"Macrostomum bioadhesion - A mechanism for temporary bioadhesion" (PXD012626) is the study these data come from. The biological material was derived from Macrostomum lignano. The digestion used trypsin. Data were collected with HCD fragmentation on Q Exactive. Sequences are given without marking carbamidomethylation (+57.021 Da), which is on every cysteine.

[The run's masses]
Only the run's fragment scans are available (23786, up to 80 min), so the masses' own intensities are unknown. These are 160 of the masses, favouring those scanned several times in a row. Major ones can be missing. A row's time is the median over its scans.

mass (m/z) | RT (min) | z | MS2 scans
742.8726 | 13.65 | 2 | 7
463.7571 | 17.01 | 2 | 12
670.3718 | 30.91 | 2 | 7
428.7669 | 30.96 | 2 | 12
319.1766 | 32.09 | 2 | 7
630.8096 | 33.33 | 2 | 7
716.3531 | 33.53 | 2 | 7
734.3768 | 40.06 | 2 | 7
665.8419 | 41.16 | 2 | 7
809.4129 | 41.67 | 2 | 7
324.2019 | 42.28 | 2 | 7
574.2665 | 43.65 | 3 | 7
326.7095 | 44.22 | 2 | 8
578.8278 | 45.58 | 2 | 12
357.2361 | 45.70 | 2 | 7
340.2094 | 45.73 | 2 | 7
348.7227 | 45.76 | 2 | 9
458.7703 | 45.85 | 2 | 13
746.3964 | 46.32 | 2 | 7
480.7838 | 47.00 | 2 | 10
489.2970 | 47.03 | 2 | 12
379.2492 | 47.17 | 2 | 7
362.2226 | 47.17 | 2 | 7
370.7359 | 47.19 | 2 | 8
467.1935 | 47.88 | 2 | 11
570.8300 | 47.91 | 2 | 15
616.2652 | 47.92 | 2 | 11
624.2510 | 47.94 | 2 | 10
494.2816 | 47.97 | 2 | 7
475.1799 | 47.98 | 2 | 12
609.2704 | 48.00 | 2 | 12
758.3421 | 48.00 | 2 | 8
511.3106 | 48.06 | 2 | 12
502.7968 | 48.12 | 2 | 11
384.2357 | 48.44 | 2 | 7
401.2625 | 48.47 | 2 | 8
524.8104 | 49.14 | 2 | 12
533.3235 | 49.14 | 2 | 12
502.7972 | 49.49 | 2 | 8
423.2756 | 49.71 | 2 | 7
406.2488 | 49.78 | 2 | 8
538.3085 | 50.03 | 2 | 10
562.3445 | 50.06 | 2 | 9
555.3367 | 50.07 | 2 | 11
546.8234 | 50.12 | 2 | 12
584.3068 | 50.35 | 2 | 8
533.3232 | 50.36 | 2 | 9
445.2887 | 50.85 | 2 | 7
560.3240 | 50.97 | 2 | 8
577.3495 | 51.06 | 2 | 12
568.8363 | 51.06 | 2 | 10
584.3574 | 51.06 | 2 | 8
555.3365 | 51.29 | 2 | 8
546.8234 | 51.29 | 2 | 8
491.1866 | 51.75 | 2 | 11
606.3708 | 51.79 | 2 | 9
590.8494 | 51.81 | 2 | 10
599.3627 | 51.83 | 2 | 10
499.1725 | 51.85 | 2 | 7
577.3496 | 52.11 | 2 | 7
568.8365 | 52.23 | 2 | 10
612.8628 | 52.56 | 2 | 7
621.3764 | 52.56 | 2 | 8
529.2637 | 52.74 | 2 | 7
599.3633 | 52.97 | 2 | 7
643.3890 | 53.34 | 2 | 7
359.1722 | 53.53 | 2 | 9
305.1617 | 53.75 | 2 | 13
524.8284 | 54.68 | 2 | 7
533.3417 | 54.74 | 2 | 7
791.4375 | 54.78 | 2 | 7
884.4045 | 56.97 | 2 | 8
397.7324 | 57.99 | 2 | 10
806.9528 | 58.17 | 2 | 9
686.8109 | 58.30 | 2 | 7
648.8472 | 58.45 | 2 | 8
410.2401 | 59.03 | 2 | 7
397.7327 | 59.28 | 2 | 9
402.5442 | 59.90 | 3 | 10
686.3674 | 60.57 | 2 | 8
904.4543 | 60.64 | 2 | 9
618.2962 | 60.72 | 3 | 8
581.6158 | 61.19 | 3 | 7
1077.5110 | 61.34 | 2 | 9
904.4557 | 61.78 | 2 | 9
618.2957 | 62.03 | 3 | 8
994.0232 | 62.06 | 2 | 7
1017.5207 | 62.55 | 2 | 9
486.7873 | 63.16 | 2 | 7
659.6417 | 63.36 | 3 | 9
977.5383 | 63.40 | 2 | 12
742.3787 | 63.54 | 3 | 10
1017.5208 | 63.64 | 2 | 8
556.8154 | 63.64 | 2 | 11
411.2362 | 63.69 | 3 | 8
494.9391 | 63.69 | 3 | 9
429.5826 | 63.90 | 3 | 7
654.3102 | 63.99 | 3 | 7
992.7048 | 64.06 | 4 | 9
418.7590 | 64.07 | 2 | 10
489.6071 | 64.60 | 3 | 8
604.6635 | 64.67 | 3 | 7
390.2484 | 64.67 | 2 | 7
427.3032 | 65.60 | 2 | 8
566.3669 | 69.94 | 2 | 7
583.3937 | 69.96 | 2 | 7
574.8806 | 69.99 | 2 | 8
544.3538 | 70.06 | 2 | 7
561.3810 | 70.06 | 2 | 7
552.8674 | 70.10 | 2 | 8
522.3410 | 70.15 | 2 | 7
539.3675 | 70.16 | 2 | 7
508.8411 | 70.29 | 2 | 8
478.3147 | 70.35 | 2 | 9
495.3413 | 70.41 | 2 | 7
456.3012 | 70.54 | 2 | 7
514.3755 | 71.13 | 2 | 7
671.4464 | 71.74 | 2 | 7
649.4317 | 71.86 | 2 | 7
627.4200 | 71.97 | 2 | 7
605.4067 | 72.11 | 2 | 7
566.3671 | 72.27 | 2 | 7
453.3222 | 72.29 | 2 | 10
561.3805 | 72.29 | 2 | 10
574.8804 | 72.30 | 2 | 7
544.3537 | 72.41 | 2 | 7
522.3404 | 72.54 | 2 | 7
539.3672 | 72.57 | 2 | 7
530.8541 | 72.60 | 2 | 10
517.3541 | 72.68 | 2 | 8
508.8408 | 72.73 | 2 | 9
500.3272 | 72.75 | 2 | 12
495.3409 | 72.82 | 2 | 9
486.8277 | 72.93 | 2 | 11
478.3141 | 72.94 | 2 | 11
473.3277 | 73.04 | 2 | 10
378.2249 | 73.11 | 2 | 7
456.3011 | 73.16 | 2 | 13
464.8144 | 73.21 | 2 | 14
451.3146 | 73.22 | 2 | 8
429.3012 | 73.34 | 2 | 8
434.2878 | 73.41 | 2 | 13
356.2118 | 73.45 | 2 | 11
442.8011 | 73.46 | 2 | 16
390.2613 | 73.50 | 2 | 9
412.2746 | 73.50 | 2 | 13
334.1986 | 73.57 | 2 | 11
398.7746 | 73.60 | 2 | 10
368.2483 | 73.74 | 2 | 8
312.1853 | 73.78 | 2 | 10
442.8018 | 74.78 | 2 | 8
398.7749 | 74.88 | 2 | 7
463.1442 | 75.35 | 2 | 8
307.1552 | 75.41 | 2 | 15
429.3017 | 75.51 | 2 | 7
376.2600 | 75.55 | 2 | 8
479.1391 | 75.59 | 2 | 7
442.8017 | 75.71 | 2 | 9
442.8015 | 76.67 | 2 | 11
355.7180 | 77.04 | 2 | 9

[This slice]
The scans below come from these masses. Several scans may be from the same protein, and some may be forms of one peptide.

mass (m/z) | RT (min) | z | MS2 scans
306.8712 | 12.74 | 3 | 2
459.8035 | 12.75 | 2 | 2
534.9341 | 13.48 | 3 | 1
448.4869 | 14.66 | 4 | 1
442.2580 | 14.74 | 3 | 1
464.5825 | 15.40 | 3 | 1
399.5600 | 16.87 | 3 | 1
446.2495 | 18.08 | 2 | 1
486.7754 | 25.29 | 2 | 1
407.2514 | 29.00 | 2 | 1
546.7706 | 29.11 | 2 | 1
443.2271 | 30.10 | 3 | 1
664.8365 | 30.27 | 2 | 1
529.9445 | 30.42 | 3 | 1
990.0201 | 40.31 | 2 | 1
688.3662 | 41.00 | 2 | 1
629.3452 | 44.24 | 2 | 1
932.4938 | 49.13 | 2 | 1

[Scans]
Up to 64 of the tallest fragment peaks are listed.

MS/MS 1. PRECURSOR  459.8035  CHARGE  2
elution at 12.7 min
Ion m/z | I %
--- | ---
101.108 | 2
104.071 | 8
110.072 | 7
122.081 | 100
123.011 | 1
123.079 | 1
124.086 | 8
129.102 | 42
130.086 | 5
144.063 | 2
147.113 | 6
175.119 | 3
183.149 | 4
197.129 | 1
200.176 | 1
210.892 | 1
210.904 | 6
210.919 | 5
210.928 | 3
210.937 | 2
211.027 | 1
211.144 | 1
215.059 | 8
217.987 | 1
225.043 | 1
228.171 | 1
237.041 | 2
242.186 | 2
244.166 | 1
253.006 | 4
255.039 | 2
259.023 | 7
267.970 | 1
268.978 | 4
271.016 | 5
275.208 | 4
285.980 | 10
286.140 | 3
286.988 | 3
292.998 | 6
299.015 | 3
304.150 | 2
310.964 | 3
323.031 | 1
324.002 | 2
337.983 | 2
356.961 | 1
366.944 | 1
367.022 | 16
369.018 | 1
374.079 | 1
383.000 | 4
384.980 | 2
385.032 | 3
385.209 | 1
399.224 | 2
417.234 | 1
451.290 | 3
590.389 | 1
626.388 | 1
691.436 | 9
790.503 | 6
Proposed peptides: {"KVTTTLKK": 0.90}
From: Transcription factor BTF3 (A0A1I8GER6)
Fragment ions: {"y1": 147.113, "y2": 275.208, "y5": 590.389, "y6": 691.436, "y7": 790.503, "b2": 228.171, "y1-H2O": 129.102, "y1-NH3": 130.086, "b2-NH3": 211.144, "b6-H2O": 626.388, "a1": 101.108, "a2": 200.176, "parent-NH3 2+": 451.290}

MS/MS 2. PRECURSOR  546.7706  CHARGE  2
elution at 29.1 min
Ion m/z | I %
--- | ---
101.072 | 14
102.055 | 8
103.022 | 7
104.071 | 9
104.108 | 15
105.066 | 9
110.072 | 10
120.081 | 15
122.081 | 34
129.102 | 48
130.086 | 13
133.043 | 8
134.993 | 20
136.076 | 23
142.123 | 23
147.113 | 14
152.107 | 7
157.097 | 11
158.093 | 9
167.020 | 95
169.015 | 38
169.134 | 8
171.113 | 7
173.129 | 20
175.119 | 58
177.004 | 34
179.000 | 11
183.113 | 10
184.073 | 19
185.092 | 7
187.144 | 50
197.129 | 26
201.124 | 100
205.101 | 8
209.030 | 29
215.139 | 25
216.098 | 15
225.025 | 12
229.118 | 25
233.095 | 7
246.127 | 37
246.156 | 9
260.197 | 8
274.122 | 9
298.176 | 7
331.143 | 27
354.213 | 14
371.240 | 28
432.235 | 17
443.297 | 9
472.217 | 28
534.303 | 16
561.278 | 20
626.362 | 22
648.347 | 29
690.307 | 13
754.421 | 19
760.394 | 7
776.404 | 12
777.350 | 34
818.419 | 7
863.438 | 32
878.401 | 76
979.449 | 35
Proposed peptides: {"ITTSEEWAR": 0.99}
From: Neuroglian (BOX15_Mlig006634g2, A0A267ESH5)
Fragment ions: {"y1": 175.119, "y2": 246.156, "y3": 432.235, "y4": 561.278, "y6": 777.350, "y7": 878.401, "y8": 979.449, "b2": 215.139, "y1-NH3": 158.093, "b2-H2O": 197.129, "b3-H2O": 298.176, "a2": 187.144, "E immonium": 102.055}

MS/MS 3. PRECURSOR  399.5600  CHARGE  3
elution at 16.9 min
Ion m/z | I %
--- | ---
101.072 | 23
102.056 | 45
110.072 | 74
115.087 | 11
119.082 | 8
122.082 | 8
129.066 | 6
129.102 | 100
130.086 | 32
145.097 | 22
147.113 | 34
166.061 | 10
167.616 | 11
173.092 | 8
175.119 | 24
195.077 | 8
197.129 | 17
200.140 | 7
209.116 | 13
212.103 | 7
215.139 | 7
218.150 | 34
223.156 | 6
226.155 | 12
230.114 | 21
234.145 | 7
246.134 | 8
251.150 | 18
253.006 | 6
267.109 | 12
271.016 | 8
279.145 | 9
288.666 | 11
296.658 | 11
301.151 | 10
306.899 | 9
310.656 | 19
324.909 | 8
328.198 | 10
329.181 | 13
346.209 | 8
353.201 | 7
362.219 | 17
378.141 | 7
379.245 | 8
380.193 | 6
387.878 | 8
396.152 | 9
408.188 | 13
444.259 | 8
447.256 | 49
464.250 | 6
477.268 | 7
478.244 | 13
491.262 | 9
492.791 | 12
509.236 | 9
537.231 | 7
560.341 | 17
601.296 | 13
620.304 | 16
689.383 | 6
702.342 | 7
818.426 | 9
Proposed peptides: {"KIHEEITQAK": 0.99}
From: Uncharacterized protein (BOX15_Mlig022712g1, A0A267GMF7)
Fragment ions: {"y1": 147.113, "y2": 218.150, "y3": 346.209, "y4": 447.256, "y5": 560.341, "y6": 689.383, "y7": 818.426, "y8 2+": 478.244, "b3": 379.245, "y1-H2O": 129.102, "y1-NH3": 130.086, "y2-H2O": 200.140, "y3-H2O": 328.198, "y3-NH3": 329.181, "b3-NH3": 362.219, "b4-NH3": 491.262, "b4-NH3 2+": 246.134, "b5-NH3": 620.304, "b5-NH3 2+": 310.656, "internal TQA": 301.151, "internal HEE-H2O": 378.141, "internal IHE": 380.193, "internal HEE": 396.152, "internal IHEE": 509.236, "Q immonium": 101.072, "E immonium": 102.056, "H immonium": 110.072}

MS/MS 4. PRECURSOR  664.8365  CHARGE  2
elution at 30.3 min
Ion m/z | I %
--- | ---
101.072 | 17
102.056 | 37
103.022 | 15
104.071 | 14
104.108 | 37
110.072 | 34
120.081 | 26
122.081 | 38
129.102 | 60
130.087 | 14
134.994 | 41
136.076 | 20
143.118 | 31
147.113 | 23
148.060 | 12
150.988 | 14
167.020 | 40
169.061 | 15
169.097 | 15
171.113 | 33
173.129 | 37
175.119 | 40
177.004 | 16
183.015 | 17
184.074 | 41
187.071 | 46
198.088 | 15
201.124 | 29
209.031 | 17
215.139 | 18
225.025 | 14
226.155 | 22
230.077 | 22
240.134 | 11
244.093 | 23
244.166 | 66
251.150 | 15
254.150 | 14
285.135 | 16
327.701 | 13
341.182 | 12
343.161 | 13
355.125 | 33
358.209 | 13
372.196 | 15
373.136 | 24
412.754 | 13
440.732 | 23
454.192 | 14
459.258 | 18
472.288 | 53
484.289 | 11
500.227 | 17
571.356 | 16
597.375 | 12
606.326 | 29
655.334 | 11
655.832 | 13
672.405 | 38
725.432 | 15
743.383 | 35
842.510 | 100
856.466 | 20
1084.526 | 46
Proposed peptides: {"EGGEVIHFTNPK with an M+1 precursor": 0.99}
From: Transcription factor BTF3 (A0A1I8GER6)
Fragment ions: {"y1": 147.113, "y2": 244.166, "y3": 358.209, "y4": 459.258, "y5": 606.326, "y6": 743.383, "y6 2+": 372.196, "y7": 856.466, "b2": 187.071, "b3": 244.093, "b4": 373.136, "y1-H2O": 129.102, "y1-NH3": 130.087, "y2-H2O": 226.155, "y3-NH3": 341.182, "b2-H2O": 169.061, "b4-H2O": 355.125, "b5-H2O": 454.192, "a1": 102.056, "parent-H2O 2+": 655.334, "internal GGEV": 343.161, "internal HFTN": 500.227, "H immonium": 110.072, "F immonium": 120.081, "parent-H2O 2+ iso1": 655.832}

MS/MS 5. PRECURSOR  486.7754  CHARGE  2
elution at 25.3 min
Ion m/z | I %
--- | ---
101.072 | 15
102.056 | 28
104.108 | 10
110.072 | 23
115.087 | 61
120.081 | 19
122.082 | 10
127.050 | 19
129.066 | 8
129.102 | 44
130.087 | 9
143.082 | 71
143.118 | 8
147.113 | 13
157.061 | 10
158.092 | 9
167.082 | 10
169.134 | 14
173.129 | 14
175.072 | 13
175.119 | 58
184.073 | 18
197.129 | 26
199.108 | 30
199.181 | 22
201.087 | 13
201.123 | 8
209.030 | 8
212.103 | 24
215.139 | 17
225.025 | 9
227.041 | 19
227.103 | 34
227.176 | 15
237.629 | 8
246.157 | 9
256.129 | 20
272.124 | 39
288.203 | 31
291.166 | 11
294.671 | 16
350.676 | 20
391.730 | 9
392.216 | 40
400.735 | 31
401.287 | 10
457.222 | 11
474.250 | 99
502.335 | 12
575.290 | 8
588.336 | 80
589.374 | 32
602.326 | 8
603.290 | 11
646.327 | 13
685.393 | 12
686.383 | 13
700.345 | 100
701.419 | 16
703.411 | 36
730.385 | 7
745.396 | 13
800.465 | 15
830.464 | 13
Proposed peptides: {"AAELPVTGSK": 0.90}
From: Eukaryotic translation initiation factor 3 subunit F (A0A1I8H6C5)
Fragment ions: {"y1": 147.113, "y3": 291.166, "y4": 392.216, "y6": 588.336, "y6 2+": 294.671, "y7": 701.419, "y8": 830.464, "b2": 143.082, "b3": 272.124, "y1-H2O": 129.102, "y1-NH3": 130.087, "y5-NH3 2+": 237.629, "a2": 115.087, "E immonium": 102.056}
Likely also present: GDPNSTIIR [z=2] - y1 175.119, y2 288.203, y3 401.287, y4 502.335, y6 703.411, y7 800.465

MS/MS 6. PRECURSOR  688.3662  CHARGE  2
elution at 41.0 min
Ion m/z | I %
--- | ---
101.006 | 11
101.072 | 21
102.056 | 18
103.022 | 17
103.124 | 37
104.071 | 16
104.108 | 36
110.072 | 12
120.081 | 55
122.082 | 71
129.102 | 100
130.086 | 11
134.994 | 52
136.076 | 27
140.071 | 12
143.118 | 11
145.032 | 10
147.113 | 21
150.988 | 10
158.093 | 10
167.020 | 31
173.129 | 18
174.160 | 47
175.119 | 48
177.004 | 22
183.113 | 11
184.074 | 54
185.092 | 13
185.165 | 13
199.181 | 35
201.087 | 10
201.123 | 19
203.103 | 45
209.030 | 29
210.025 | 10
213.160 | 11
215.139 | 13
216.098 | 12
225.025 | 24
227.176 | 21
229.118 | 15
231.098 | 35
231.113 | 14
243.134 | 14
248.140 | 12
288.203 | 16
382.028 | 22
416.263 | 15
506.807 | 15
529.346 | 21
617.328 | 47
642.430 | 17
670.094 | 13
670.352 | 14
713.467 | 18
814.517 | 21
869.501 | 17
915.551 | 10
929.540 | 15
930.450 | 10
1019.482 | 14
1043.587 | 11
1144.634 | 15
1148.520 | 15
Proposed peptides: {"TETNDTALLQLR with an M+1 precursor": 0.99}
From: peptidylprolyl isomerase (BOX15_Mlig012987g1, A0A267ERF0)
Fragment ions: {"y1": 175.119, "y2": 288.203, "y3": 416.263, "y4": 529.346, "y5": 642.430, "y6": 713.467, "y7": 814.517, "y8": 929.540, "y9": 1043.587, "y10": 1144.634, "b2": 231.098, "y1-NH3": 158.093, "a2": 203.103, "Q immonium": 101.072, "E immonium": 102.056}

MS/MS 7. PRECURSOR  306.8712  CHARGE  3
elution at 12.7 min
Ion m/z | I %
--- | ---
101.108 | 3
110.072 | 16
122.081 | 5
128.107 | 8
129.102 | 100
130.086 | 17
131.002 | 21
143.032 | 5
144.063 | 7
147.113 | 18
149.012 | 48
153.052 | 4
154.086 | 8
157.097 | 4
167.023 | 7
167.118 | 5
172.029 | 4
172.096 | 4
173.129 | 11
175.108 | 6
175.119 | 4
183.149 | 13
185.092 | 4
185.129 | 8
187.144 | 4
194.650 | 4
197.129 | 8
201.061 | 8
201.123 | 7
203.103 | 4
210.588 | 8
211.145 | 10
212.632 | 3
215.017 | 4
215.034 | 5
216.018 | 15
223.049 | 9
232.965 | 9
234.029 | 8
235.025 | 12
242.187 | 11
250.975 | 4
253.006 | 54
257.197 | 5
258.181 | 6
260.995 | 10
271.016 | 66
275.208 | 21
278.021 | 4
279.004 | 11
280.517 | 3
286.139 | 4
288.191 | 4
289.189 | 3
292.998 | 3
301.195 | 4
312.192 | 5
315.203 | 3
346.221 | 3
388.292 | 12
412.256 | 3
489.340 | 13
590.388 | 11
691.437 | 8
Same neutral mass as scan 1, at another charge and at about the same time. Shared peaks include that scan's y1, y2, y5 and y6.
Proposed peptides: {"KVTTTLKK": 0.99}
From: Transcription factor BTF3 (A0A1I8GER6)
Fragment ions: {"y1": 147.113, "y2": 275.208, "y3": 388.292, "y3 2+": 194.650, "y4": 489.340, "y5": 590.388, "y6": 691.437, "y6 2+": 346.221, "y1-H2O": 129.102, "y1-NH3": 130.086, "y2-H2O": 257.197, "y2-NH3": 258.181, "b2-NH3": 211.145, "b3-NH3": 312.192, "b4-H2O": 412.256, "a1": 101.108, "parent-NH3 3+": 301.195}

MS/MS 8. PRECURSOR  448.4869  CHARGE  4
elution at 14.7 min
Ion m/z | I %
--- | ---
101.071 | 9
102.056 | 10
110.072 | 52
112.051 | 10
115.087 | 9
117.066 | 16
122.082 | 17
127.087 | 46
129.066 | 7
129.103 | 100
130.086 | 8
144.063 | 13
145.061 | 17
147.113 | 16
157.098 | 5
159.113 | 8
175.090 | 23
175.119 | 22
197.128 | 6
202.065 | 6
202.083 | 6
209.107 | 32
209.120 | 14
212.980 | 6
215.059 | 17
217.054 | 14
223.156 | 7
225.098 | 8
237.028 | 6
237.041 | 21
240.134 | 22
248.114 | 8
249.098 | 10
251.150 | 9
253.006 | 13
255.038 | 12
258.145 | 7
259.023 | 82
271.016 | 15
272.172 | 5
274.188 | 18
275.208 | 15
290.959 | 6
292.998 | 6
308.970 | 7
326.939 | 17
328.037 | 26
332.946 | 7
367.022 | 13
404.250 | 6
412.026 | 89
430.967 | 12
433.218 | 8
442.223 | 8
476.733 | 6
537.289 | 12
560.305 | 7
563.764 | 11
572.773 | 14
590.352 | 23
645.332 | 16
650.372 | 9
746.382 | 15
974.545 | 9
Proposed peptides: {"SGSNSQQKPSTVSVEKK": 0.90}
From: peptidylprolyl isomerase (BOX15_Mlig012987g1, A0A267ERF0)
Fragment ions: {"y1": 147.113, "y2": 275.208, "y3": 404.250, "y5": 590.352, "y9": 974.545, "b2": 145.061, "y1-H2O": 129.103, "y1-NH3": 130.086, "a2": 117.066, "Q immonium": 101.071, "E immonium": 102.056}

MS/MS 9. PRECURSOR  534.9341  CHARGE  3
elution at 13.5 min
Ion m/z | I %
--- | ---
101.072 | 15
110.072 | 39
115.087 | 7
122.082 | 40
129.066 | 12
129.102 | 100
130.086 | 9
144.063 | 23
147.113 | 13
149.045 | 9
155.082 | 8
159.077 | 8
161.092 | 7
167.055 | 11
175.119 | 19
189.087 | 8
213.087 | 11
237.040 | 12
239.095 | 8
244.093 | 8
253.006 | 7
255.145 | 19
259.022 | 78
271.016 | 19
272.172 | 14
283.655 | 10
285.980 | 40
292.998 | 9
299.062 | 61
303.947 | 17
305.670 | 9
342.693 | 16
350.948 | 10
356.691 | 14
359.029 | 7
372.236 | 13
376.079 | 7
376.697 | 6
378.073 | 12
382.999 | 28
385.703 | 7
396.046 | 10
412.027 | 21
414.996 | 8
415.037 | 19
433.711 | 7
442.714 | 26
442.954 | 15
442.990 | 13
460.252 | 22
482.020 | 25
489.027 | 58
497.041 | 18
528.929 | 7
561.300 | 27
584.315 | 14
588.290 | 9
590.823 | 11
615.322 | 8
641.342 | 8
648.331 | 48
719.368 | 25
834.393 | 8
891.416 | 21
Proposed peptides: {"RSKPDGAGDASTSTPR": 0.99}
From: FERM domain-containing protein (BOX15_Mlig010288g1, A0A267DTT3)
Fragment ions: {"y1": 175.119, "y2": 272.172, "y4": 460.252, "y5": 561.300, "y6": 648.331, "y7": 719.368, "y8": 834.393, "y9": 891.416, "b3": 372.236, "b5": 584.315, "b6": 641.342, "b7 2+": 356.691, "b9 2+": 442.714, "y2-NH3": 255.145, "b5-H2O 2+": 283.655, "b9-H2O 2+": 433.711, "parent-H2O 3+": 528.929, "internal DGA": 244.093}

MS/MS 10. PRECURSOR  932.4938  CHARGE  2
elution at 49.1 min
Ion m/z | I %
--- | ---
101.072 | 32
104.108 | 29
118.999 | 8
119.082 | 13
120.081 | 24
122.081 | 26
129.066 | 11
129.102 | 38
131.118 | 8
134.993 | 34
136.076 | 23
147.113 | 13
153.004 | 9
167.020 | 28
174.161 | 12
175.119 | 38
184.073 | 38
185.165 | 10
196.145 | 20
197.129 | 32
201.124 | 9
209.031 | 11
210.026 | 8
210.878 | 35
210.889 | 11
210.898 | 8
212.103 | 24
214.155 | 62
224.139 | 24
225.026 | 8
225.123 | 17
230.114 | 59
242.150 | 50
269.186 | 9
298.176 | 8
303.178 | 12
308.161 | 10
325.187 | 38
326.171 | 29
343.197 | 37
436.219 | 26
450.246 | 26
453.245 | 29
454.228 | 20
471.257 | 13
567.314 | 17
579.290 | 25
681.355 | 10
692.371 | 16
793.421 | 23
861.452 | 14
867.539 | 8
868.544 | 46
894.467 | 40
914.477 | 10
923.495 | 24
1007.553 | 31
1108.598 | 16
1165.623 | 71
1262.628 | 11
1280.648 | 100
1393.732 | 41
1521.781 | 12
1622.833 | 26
Proposed peptides: {"QLTQIDGTLTTIEFQR": 0.99}
From: Uncharacterized protein (BOX15_Mlig022712g1, A0A267GMF7)
Fragment ions: {"y1": 175.119, "y2": 303.178, "y3": 450.246, "y4": 579.290, "y5": 692.371, "y6": 793.421, "y7": 894.467, "y8": 1007.553, "y9": 1108.598, "y10": 1165.623, "y11": 1280.648, "y12": 1393.732, "y13": 1521.781, "y14": 1622.833, "b2": 242.150, "b3": 343.197, "b4": 471.257, "y11-H2O": 1262.628, "b2-H2O": 224.139, "b2-NH3": 225.123, "b3-H2O": 325.187, "b3-NH3": 326.171, "b4-H2O": 453.245, "b4-NH3": 454.228, "b5-NH3": 567.314, "b6-H2O": 681.355, "a1": 101.072, "a2": 214.155, "parent-H2O 2+": 923.495, "internal TQ-H2O": 212.103, "internal TQ": 230.114, "F immonium": 120.081}

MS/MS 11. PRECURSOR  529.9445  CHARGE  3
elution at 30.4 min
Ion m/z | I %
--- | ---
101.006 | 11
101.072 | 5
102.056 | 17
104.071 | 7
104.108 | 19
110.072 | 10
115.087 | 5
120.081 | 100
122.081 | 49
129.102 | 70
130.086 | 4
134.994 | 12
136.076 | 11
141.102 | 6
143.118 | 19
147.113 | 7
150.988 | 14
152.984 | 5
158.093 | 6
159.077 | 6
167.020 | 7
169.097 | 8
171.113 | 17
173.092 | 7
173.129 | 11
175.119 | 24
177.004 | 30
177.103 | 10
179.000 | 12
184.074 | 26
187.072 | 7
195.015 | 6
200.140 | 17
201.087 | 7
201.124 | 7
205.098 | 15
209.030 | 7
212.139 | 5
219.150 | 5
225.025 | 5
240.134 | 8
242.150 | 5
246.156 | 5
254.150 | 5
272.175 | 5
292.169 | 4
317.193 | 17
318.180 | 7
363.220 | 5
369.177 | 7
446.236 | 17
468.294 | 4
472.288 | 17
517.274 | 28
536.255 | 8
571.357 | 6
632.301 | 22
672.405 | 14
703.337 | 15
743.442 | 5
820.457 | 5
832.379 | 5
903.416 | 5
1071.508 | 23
Proposed peptides: {"FGLAKPAAEADAEAAR": 0.99}
From: Eukaryotic translation initiation factor 3 subunit F (A0A1I8H6C5)
Fragment ions: {"y1": 175.119, "y2": 246.156, "y3": 317.193, "y4": 446.236, "y5": 517.274, "y6": 632.301, "y7": 703.337, "y8": 832.379, "y9": 903.416, "y11": 1071.508, "y11 2+": 536.255, "b2": 205.098, "b3": 318.180, "y1-NH3": 158.093, "a2": 177.103, "internal PAA": 240.134, "internal GLA": 242.150, "internal PAAE": 369.177, "E immonium": 102.056, "F immonium": 120.081}

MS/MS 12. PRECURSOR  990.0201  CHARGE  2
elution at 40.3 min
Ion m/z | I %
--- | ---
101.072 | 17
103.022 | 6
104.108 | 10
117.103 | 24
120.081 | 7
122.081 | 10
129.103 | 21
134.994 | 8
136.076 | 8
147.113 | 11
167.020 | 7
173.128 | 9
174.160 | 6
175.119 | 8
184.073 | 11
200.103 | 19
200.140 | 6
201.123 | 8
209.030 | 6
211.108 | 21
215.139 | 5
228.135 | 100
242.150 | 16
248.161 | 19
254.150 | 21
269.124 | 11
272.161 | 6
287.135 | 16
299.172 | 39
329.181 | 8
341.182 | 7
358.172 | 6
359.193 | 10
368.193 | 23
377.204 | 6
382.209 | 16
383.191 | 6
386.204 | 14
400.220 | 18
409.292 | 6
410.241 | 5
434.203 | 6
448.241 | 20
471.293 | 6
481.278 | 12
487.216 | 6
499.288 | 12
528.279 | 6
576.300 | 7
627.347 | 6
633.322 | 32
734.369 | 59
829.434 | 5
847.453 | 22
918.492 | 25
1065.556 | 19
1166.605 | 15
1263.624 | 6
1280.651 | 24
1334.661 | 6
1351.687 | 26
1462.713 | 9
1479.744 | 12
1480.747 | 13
Proposed peptides: {"VQASLQANTFAITGQAETK with an M+1 precursor": 0.99}
From: Transcription factor BTF3 (A0A1I8GER6)
Fragment ions: {"y1": 147.113, "y2": 248.161, "y3": 377.204, "y4": 448.241, "y5": 576.300, "y6": 633.322, "y7": 734.369, "y8": 847.453, "y9": 918.492, "y10": 1065.556, "y11": 1166.605, "y12": 1280.651, "y13": 1351.687, "y14": 1479.744, "b2": 228.135, "b3": 299.172, "b4": 386.204, "b5": 499.288, "b6": 627.347, "y1-H2O": 129.103, "y3-H2O": 359.193, "y12-NH3": 1263.624, "y13-NH3": 1334.661, "y14-NH3": 1462.713, "b2-NH3": 211.108, "b4-H2O": 368.193, "b5-H2O": 481.278, "a2": 200.140, "a5": 471.293, "internal SL-CO": 173.128, "internal QA": 200.103, "internal SL": 201.123, "internal IT": 215.139, "internal LQ": 242.150, "internal ASL-H2O": 254.150, "internal QAS-H2O": 269.124, "internal ASL": 272.161, "internal QAS": 287.135, "internal SLQ": 329.181, "internal TGQA": 358.172, "internal QASL": 400.220, "internal ANTF": 434.203, "Q immonium": 101.072, "F immonium": 120.081, "y14 iso1": 1480.747}

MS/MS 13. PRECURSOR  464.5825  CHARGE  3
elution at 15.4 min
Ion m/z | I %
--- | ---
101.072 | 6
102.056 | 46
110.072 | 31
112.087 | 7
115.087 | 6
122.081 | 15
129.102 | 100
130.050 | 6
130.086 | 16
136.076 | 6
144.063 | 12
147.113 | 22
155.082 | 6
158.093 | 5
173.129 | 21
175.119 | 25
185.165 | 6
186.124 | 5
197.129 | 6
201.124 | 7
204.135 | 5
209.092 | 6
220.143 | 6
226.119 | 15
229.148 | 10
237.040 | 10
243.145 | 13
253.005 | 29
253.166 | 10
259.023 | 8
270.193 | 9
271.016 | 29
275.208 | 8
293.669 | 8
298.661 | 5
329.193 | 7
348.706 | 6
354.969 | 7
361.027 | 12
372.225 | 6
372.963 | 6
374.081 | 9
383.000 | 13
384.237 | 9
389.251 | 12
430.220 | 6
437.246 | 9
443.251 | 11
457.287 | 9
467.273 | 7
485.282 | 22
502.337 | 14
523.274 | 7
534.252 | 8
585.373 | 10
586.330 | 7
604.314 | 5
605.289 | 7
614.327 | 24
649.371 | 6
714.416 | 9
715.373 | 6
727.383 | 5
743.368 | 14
Proposed peptides: {"LRNTEEM[Oxidation]LNKK": 0.99}
From: Uncharacterized protein (BOX15_Mlig022712g1, A0A267GMF7)
Fragment ions: {"y1": 147.113, "y2": 275.208, "y3": 389.251, "y4": 502.337, "y5": 649.371, "b2": 270.193, "b3": 384.237, "b4": 485.282, "b4 2+": 243.145, "b5": 614.327, "b6": 743.368, "y1-H2O": 129.102, "y1-NH3": 130.086, "y3-NH3": 372.225, "y5-CH4SO": 585.373, "y6-CH4SO": 714.416, "b2-NH3": 253.166, "b4-H2O": 467.273, "b5-H2O 2+": 298.661, "a4": 457.287, "a5": 586.330, "a6": 715.373, "parent-CH4SO 3+": 443.251, "E immonium": 102.056, "R-NH3 immonium": 112.087}

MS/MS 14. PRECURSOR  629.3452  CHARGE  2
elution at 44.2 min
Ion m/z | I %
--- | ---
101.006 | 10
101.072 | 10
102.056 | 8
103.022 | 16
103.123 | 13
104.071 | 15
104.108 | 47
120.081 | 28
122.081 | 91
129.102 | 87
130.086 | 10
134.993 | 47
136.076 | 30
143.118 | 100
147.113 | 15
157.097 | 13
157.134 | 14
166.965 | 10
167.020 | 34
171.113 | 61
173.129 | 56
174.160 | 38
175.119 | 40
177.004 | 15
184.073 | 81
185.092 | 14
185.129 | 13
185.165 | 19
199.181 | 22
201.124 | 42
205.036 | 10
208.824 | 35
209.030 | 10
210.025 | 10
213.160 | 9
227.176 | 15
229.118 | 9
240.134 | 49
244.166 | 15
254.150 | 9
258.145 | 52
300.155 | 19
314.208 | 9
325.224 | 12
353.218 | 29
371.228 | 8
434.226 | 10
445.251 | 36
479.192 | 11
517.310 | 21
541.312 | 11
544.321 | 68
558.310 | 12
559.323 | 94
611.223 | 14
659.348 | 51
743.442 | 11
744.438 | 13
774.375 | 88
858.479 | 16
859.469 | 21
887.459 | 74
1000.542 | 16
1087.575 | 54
Proposed peptides: {"AVSLLDDVGNVR": 0.99}
From: Eukaryotic translation initiation factor 3 subunit F (A0A1I8H6C5)
Fragment ions: {"y1": 175.119, "y4": 445.251, "y5": 544.321, "y6": 659.348, "y7": 774.375, "y8": 887.459, "y9": 1000.542, "y10": 1087.575, "b2": 171.113, "b3": 258.145, "b4": 371.228, "b3-H2O": 240.134, "b4-H2O": 353.218, "a2": 143.118, "internal SLL": 314.208}

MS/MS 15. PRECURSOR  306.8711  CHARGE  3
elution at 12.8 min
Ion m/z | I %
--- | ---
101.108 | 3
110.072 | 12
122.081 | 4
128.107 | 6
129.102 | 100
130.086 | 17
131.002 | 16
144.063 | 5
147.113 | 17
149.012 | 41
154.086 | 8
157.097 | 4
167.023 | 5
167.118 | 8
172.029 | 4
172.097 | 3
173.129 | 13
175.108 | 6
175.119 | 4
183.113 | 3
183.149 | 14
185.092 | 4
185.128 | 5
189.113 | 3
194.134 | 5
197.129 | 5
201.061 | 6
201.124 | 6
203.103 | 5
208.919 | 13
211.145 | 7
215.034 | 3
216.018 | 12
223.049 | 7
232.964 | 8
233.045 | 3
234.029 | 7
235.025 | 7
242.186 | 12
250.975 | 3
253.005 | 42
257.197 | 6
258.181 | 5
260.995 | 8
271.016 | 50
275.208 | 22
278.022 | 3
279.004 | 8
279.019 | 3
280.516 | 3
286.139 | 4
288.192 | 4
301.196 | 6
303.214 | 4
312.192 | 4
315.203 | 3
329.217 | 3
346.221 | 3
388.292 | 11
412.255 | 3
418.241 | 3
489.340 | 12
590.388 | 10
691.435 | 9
The same precursor as scan 7 and at about the same time. Shared peaks include that scan's y1, y2, y3, y4, y5, y6 and y6 2+.
Proposed peptides: {"KVTTTLKK": 0.99}
From: Transcription factor BTF3 (A0A1I8GER6)
Fragment ions: {"y1": 147.113, "y2": 275.208, "y3": 388.292, "y4": 489.340, "y5": 590.388, "y6": 691.435, "y6 2+": 346.221, "b3": 329.217, "y1-H2O": 129.102, "y1-NH3": 130.086, "y2-H2O": 257.197, "y2-NH3": 258.181, "b2-NH3": 211.145, "b3-NH3": 312.192, "b4-H2O": 412.255, "a1": 101.108, "parent-NH3 3+": 301.196}

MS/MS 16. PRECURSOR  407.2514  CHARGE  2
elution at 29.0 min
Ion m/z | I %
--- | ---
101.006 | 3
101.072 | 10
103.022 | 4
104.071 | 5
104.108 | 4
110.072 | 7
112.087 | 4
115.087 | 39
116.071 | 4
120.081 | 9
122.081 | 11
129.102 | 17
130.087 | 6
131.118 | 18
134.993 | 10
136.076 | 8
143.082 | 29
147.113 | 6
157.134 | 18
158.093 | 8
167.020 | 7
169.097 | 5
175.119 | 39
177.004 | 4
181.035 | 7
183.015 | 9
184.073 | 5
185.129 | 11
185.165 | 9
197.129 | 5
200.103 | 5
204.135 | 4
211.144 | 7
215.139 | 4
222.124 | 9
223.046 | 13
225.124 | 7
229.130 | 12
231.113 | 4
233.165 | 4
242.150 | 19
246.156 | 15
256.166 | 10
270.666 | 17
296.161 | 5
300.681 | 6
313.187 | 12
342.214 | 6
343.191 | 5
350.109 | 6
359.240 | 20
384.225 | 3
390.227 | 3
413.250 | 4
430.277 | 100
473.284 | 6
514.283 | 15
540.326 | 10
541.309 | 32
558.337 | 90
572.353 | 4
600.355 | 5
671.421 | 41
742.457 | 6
Proposed peptides: {"AALQALAR": 0.99}
From: Uncharacterized protein (BOX15_Mlig022712g1, A0A267GMF7)
Fragment ions: {"y1": 175.119, "y2": 246.156, "y3": 359.240, "y4": 430.277, "y5": 558.337, "y6": 671.421, "y7": 742.457, "b2": 143.082, "b3": 256.166, "b4": 384.225, "y1-NH3": 158.093, "y2-NH3": 229.130, "y3-NH3": 342.214, "y4-NH3": 413.250, "y5-NH3": 541.309, "a2": 115.087, "internal AL-CO": 157.134, "internal AL": 185.129, "internal QA": 200.103, "internal LQ": 242.150, "internal ALQ": 313.187, "Q immonium": 101.072, "R-NH3 immonium": 112.087}

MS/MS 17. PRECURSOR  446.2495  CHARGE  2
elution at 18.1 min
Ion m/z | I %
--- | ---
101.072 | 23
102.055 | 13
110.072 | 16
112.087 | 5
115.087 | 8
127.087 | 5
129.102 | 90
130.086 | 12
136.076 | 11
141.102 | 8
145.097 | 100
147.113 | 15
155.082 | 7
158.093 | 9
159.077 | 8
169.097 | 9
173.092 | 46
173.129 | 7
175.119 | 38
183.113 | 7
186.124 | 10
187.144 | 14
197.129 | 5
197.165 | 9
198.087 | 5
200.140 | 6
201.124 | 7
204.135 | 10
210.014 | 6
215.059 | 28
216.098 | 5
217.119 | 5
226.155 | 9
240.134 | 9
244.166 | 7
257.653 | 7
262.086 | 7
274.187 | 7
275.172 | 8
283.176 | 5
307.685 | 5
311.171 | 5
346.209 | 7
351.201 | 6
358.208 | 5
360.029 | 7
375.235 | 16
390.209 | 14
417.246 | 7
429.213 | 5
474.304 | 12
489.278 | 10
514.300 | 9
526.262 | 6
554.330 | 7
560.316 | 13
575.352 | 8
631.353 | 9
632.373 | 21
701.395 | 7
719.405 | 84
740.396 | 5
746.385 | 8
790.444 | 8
Proposed peptides: {"TASGTVTVR": 0.99}
From: Neuroglian (BOX15_Mlig006634g2, A0A267ESH5)
Fragment ions: {"y1": 175.119, "y2": 274.187, "y3": 375.235, "y4": 474.304, "y5": 575.352, "y6": 632.373, "y7": 719.405, "y8": 790.444, "b2": 173.092, "y1-NH3": 158.093, "y3-NH3": 358.208, "y6-H2O 2+": 307.685, "y7-H2O": 701.395, "y7-H2O 2+": 351.201, "b2-H2O": 155.082, "a2": 145.097, "internal AS": 159.077, "internal TV-CO": 173.129, "internal TV-H2O": 183.113, "internal ASG-H2O": 198.087, "internal TV": 201.124, "internal ASG": 216.098, "R-NH3 immonium": 112.087}

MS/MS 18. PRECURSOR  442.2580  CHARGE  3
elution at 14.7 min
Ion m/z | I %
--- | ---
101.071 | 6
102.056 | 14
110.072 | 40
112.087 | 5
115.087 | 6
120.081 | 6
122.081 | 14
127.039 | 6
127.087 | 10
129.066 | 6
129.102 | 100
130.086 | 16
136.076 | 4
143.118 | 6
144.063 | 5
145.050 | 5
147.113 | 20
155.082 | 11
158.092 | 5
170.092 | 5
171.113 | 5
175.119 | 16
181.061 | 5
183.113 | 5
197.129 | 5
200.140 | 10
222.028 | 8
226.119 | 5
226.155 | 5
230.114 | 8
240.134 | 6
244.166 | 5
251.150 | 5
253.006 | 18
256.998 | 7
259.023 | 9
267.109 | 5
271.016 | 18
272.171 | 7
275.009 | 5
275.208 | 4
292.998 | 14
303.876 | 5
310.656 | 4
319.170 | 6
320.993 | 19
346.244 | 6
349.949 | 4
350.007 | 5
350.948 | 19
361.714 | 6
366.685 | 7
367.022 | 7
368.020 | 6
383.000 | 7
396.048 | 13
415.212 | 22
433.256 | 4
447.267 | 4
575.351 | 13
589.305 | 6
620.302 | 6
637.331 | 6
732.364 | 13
Compared with scan 3, the neutral mass is about 128.09 Da heavier. Recurring here: scan 3's y1. Moved by the same mass: that scan's y2 to 346.244 (y3 here), y4 to 575.351 (y5 here).
Proposed peptides: {"KIHEEITQAKK": 0.99}
From: Uncharacterized protein (BOX15_Mlig022712g1, A0A267GMF7)
Fragment ions: {"y1": 147.113, "y2": 275.208, "y3": 346.244, "y5": 575.351, "b5": 637.331, "b5 2+": 319.170, "y1-H2O": 129.102, "y1-NH3": 130.086, "b5-NH3": 620.302, "b5-NH3 2+": 310.656, "Q immonium": 101.071, "E immonium": 102.056, "H immonium": 110.072}

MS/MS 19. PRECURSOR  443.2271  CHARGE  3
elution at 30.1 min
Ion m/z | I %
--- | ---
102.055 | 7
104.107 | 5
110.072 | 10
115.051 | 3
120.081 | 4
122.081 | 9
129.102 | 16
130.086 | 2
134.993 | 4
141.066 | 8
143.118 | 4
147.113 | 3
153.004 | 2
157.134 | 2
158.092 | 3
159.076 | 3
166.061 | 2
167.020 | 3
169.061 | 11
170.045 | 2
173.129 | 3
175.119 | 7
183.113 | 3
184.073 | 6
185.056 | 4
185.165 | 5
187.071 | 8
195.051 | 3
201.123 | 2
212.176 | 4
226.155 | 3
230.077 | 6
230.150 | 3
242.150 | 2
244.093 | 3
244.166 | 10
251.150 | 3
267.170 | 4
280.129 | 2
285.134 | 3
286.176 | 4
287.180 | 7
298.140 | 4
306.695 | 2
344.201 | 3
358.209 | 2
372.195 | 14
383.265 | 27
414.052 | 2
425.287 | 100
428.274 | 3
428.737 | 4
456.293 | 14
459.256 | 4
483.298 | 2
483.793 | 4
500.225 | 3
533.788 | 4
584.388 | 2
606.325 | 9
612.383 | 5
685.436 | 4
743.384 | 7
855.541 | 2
Proposed peptides: {"EGGEVIHFTNPK": 0.99}
From: Transcription factor BTF3 (A0A1I8GER6)
Fragment ions: {"y1": 147.113, "y2": 244.166, "y3": 358.209, "y4": 459.256, "y5": 606.325, "y6": 743.384, "y6 2+": 372.195, "y7 2+": 428.737, "b2": 187.071, "b3": 244.093, "y1-H2O": 129.102, "y1-NH3": 130.086, "y2-H2O": 226.155, "y9-H2O 2+": 533.788, "b2-H2O": 169.061, "a1": 102.055, "a2": 159.076, "internal HFTN": 500.225, "H immonium": 110.072, "F immonium": 120.081}

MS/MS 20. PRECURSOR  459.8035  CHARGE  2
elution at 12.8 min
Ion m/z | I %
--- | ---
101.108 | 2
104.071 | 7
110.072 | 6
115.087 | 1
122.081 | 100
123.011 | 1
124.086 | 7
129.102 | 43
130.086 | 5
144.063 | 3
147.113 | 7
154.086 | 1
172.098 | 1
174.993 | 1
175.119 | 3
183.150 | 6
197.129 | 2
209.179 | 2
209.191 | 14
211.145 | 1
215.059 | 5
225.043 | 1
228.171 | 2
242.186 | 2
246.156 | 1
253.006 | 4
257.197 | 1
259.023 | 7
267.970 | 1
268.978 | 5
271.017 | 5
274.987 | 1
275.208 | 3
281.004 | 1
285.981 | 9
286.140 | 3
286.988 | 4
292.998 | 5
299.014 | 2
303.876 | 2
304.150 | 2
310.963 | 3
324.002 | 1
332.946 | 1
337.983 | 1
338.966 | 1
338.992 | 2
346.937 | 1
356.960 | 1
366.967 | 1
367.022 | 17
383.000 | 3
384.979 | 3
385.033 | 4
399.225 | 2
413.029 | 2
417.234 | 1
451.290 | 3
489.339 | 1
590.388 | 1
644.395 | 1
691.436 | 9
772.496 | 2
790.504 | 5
Same precursor as scan 1 and at about the same time. Recurring here: scan 1's b2, y1, y2, y5, y6 and y7.
Proposed peptides: {"KVTTTLKK": 0.90}
From: Transcription factor BTF3 (A0A1I8GER6)
Fragment ions: {"y1": 147.113, "y2": 275.208, "y4": 489.339, "y5": 590.388, "y6": 691.436, "y7": 790.504, "b2": 228.171, "b6": 644.395, "b7": 772.496, "y1-H2O": 129.102, "y1-NH3": 130.086, "y2-H2O": 257.197, "b2-NH3": 211.145, "a1": 101.108, "parent-NH3 2+": 451.290}

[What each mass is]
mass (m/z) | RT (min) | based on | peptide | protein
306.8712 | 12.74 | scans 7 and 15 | KVTTTLKK | Transcription factor BTF3 (A0A1I8GER6)
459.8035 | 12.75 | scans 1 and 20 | KVTTTLKK | Transcription factor BTF3 (A0A1I8GER6)
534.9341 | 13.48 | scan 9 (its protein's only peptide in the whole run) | RSKPDGAGDASTSTPR | FERM domain-containing protein (A0A267DTT3) (rests on one peptide)
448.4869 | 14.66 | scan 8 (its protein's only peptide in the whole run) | SGSNSQQKPSTVSVEKK | peptidylprolyl isomerase (A0A267ERF0) (rests on one peptide)
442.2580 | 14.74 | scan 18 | KIHEEITQAKK | Uncharacterized protein (A0A267GMF7)
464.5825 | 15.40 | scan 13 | LRNTEEM[Oxidation]LNKK | Uncharacterized protein (A0A267GMF7)
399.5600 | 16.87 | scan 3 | KIHEEITQAK | Uncharacterized protein (A0A267GMF7)
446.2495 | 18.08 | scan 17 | TASGTVTVR | Neuroglian (A0A267ESH5)
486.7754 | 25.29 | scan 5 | AAELPVTGSK | Eukaryotic translation initiation factor 3 subunit F (A0A1I8H6C5)
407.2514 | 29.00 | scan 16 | AALQALAR | Uncharacterized protein (A0A267GMF7)
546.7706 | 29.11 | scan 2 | ITTSEEWAR | Neuroglian (A0A267ESH5)
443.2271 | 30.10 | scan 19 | EGGEVIHFTNPK | Transcription factor BTF3 (A0A1I8GER6)
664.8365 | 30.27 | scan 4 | EGGEVIHFTNPK with an M+1 precursor | Transcription factor BTF3 (A0A1I8GER6)
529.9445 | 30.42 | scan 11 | FGLAKPAAEADAEAAR | Eukaryotic translation initiation factor 3 subunit F (A0A1I8H6C5)
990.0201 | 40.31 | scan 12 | VQASLQANTFAITGQAETK with an M+1 precursor | Transcription factor BTF3 (A0A1I8GER6)
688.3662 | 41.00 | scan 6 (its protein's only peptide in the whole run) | TETNDTALLQLR with an M+1 precursor | peptidylprolyl isomerase (A0A267ERF0) (rests on one peptide)
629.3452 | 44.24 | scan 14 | AVSLLDDVGNVR | Eukaryotic translation initiation factor 3 subunit F (A0A1I8H6C5)
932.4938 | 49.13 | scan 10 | QLTQIDGTLTTIEFQR | Uncharacterized protein (A0A267GMF7)

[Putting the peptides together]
- Scans 1, 4, 7, 12, 15, 19 and 20: 3 peptides of Transcription factor BTF3 (A0A1I8GER6). These scans cover residues 43-50 and 67-97 of its 193 residues.
- Scans 2 and 17: 2 peptides of Neuroglian (BOX15_Mlig006634g2, A0A267ESH5). These scans cover residues 272-280 and 498-506 of its 1453 residues.
- Scans 3, 10, 13, 16 and 18: 5 peptides of Uncharacterized protein (BOX15_Mlig022712g1, A0A267GMF7). These scans cover residues 22-32, 39-49, 57-64 and 71-86 of its 218 residues.
- Scans 5, 11 and 14: 3 peptides of Eukaryotic translation initiation factor 3 subunit F (A0A1I8H6C5). These scans cover residues 393-404, 520-529 and 778-793 of its 3785 residues.
- Scans 6 and 8: 2 peptides of peptidylprolyl isomerase (BOX15_Mlig012987g1, A0A267ERF0). These scans cover residues 676-687 and 1421-1437 of its 1504 residues.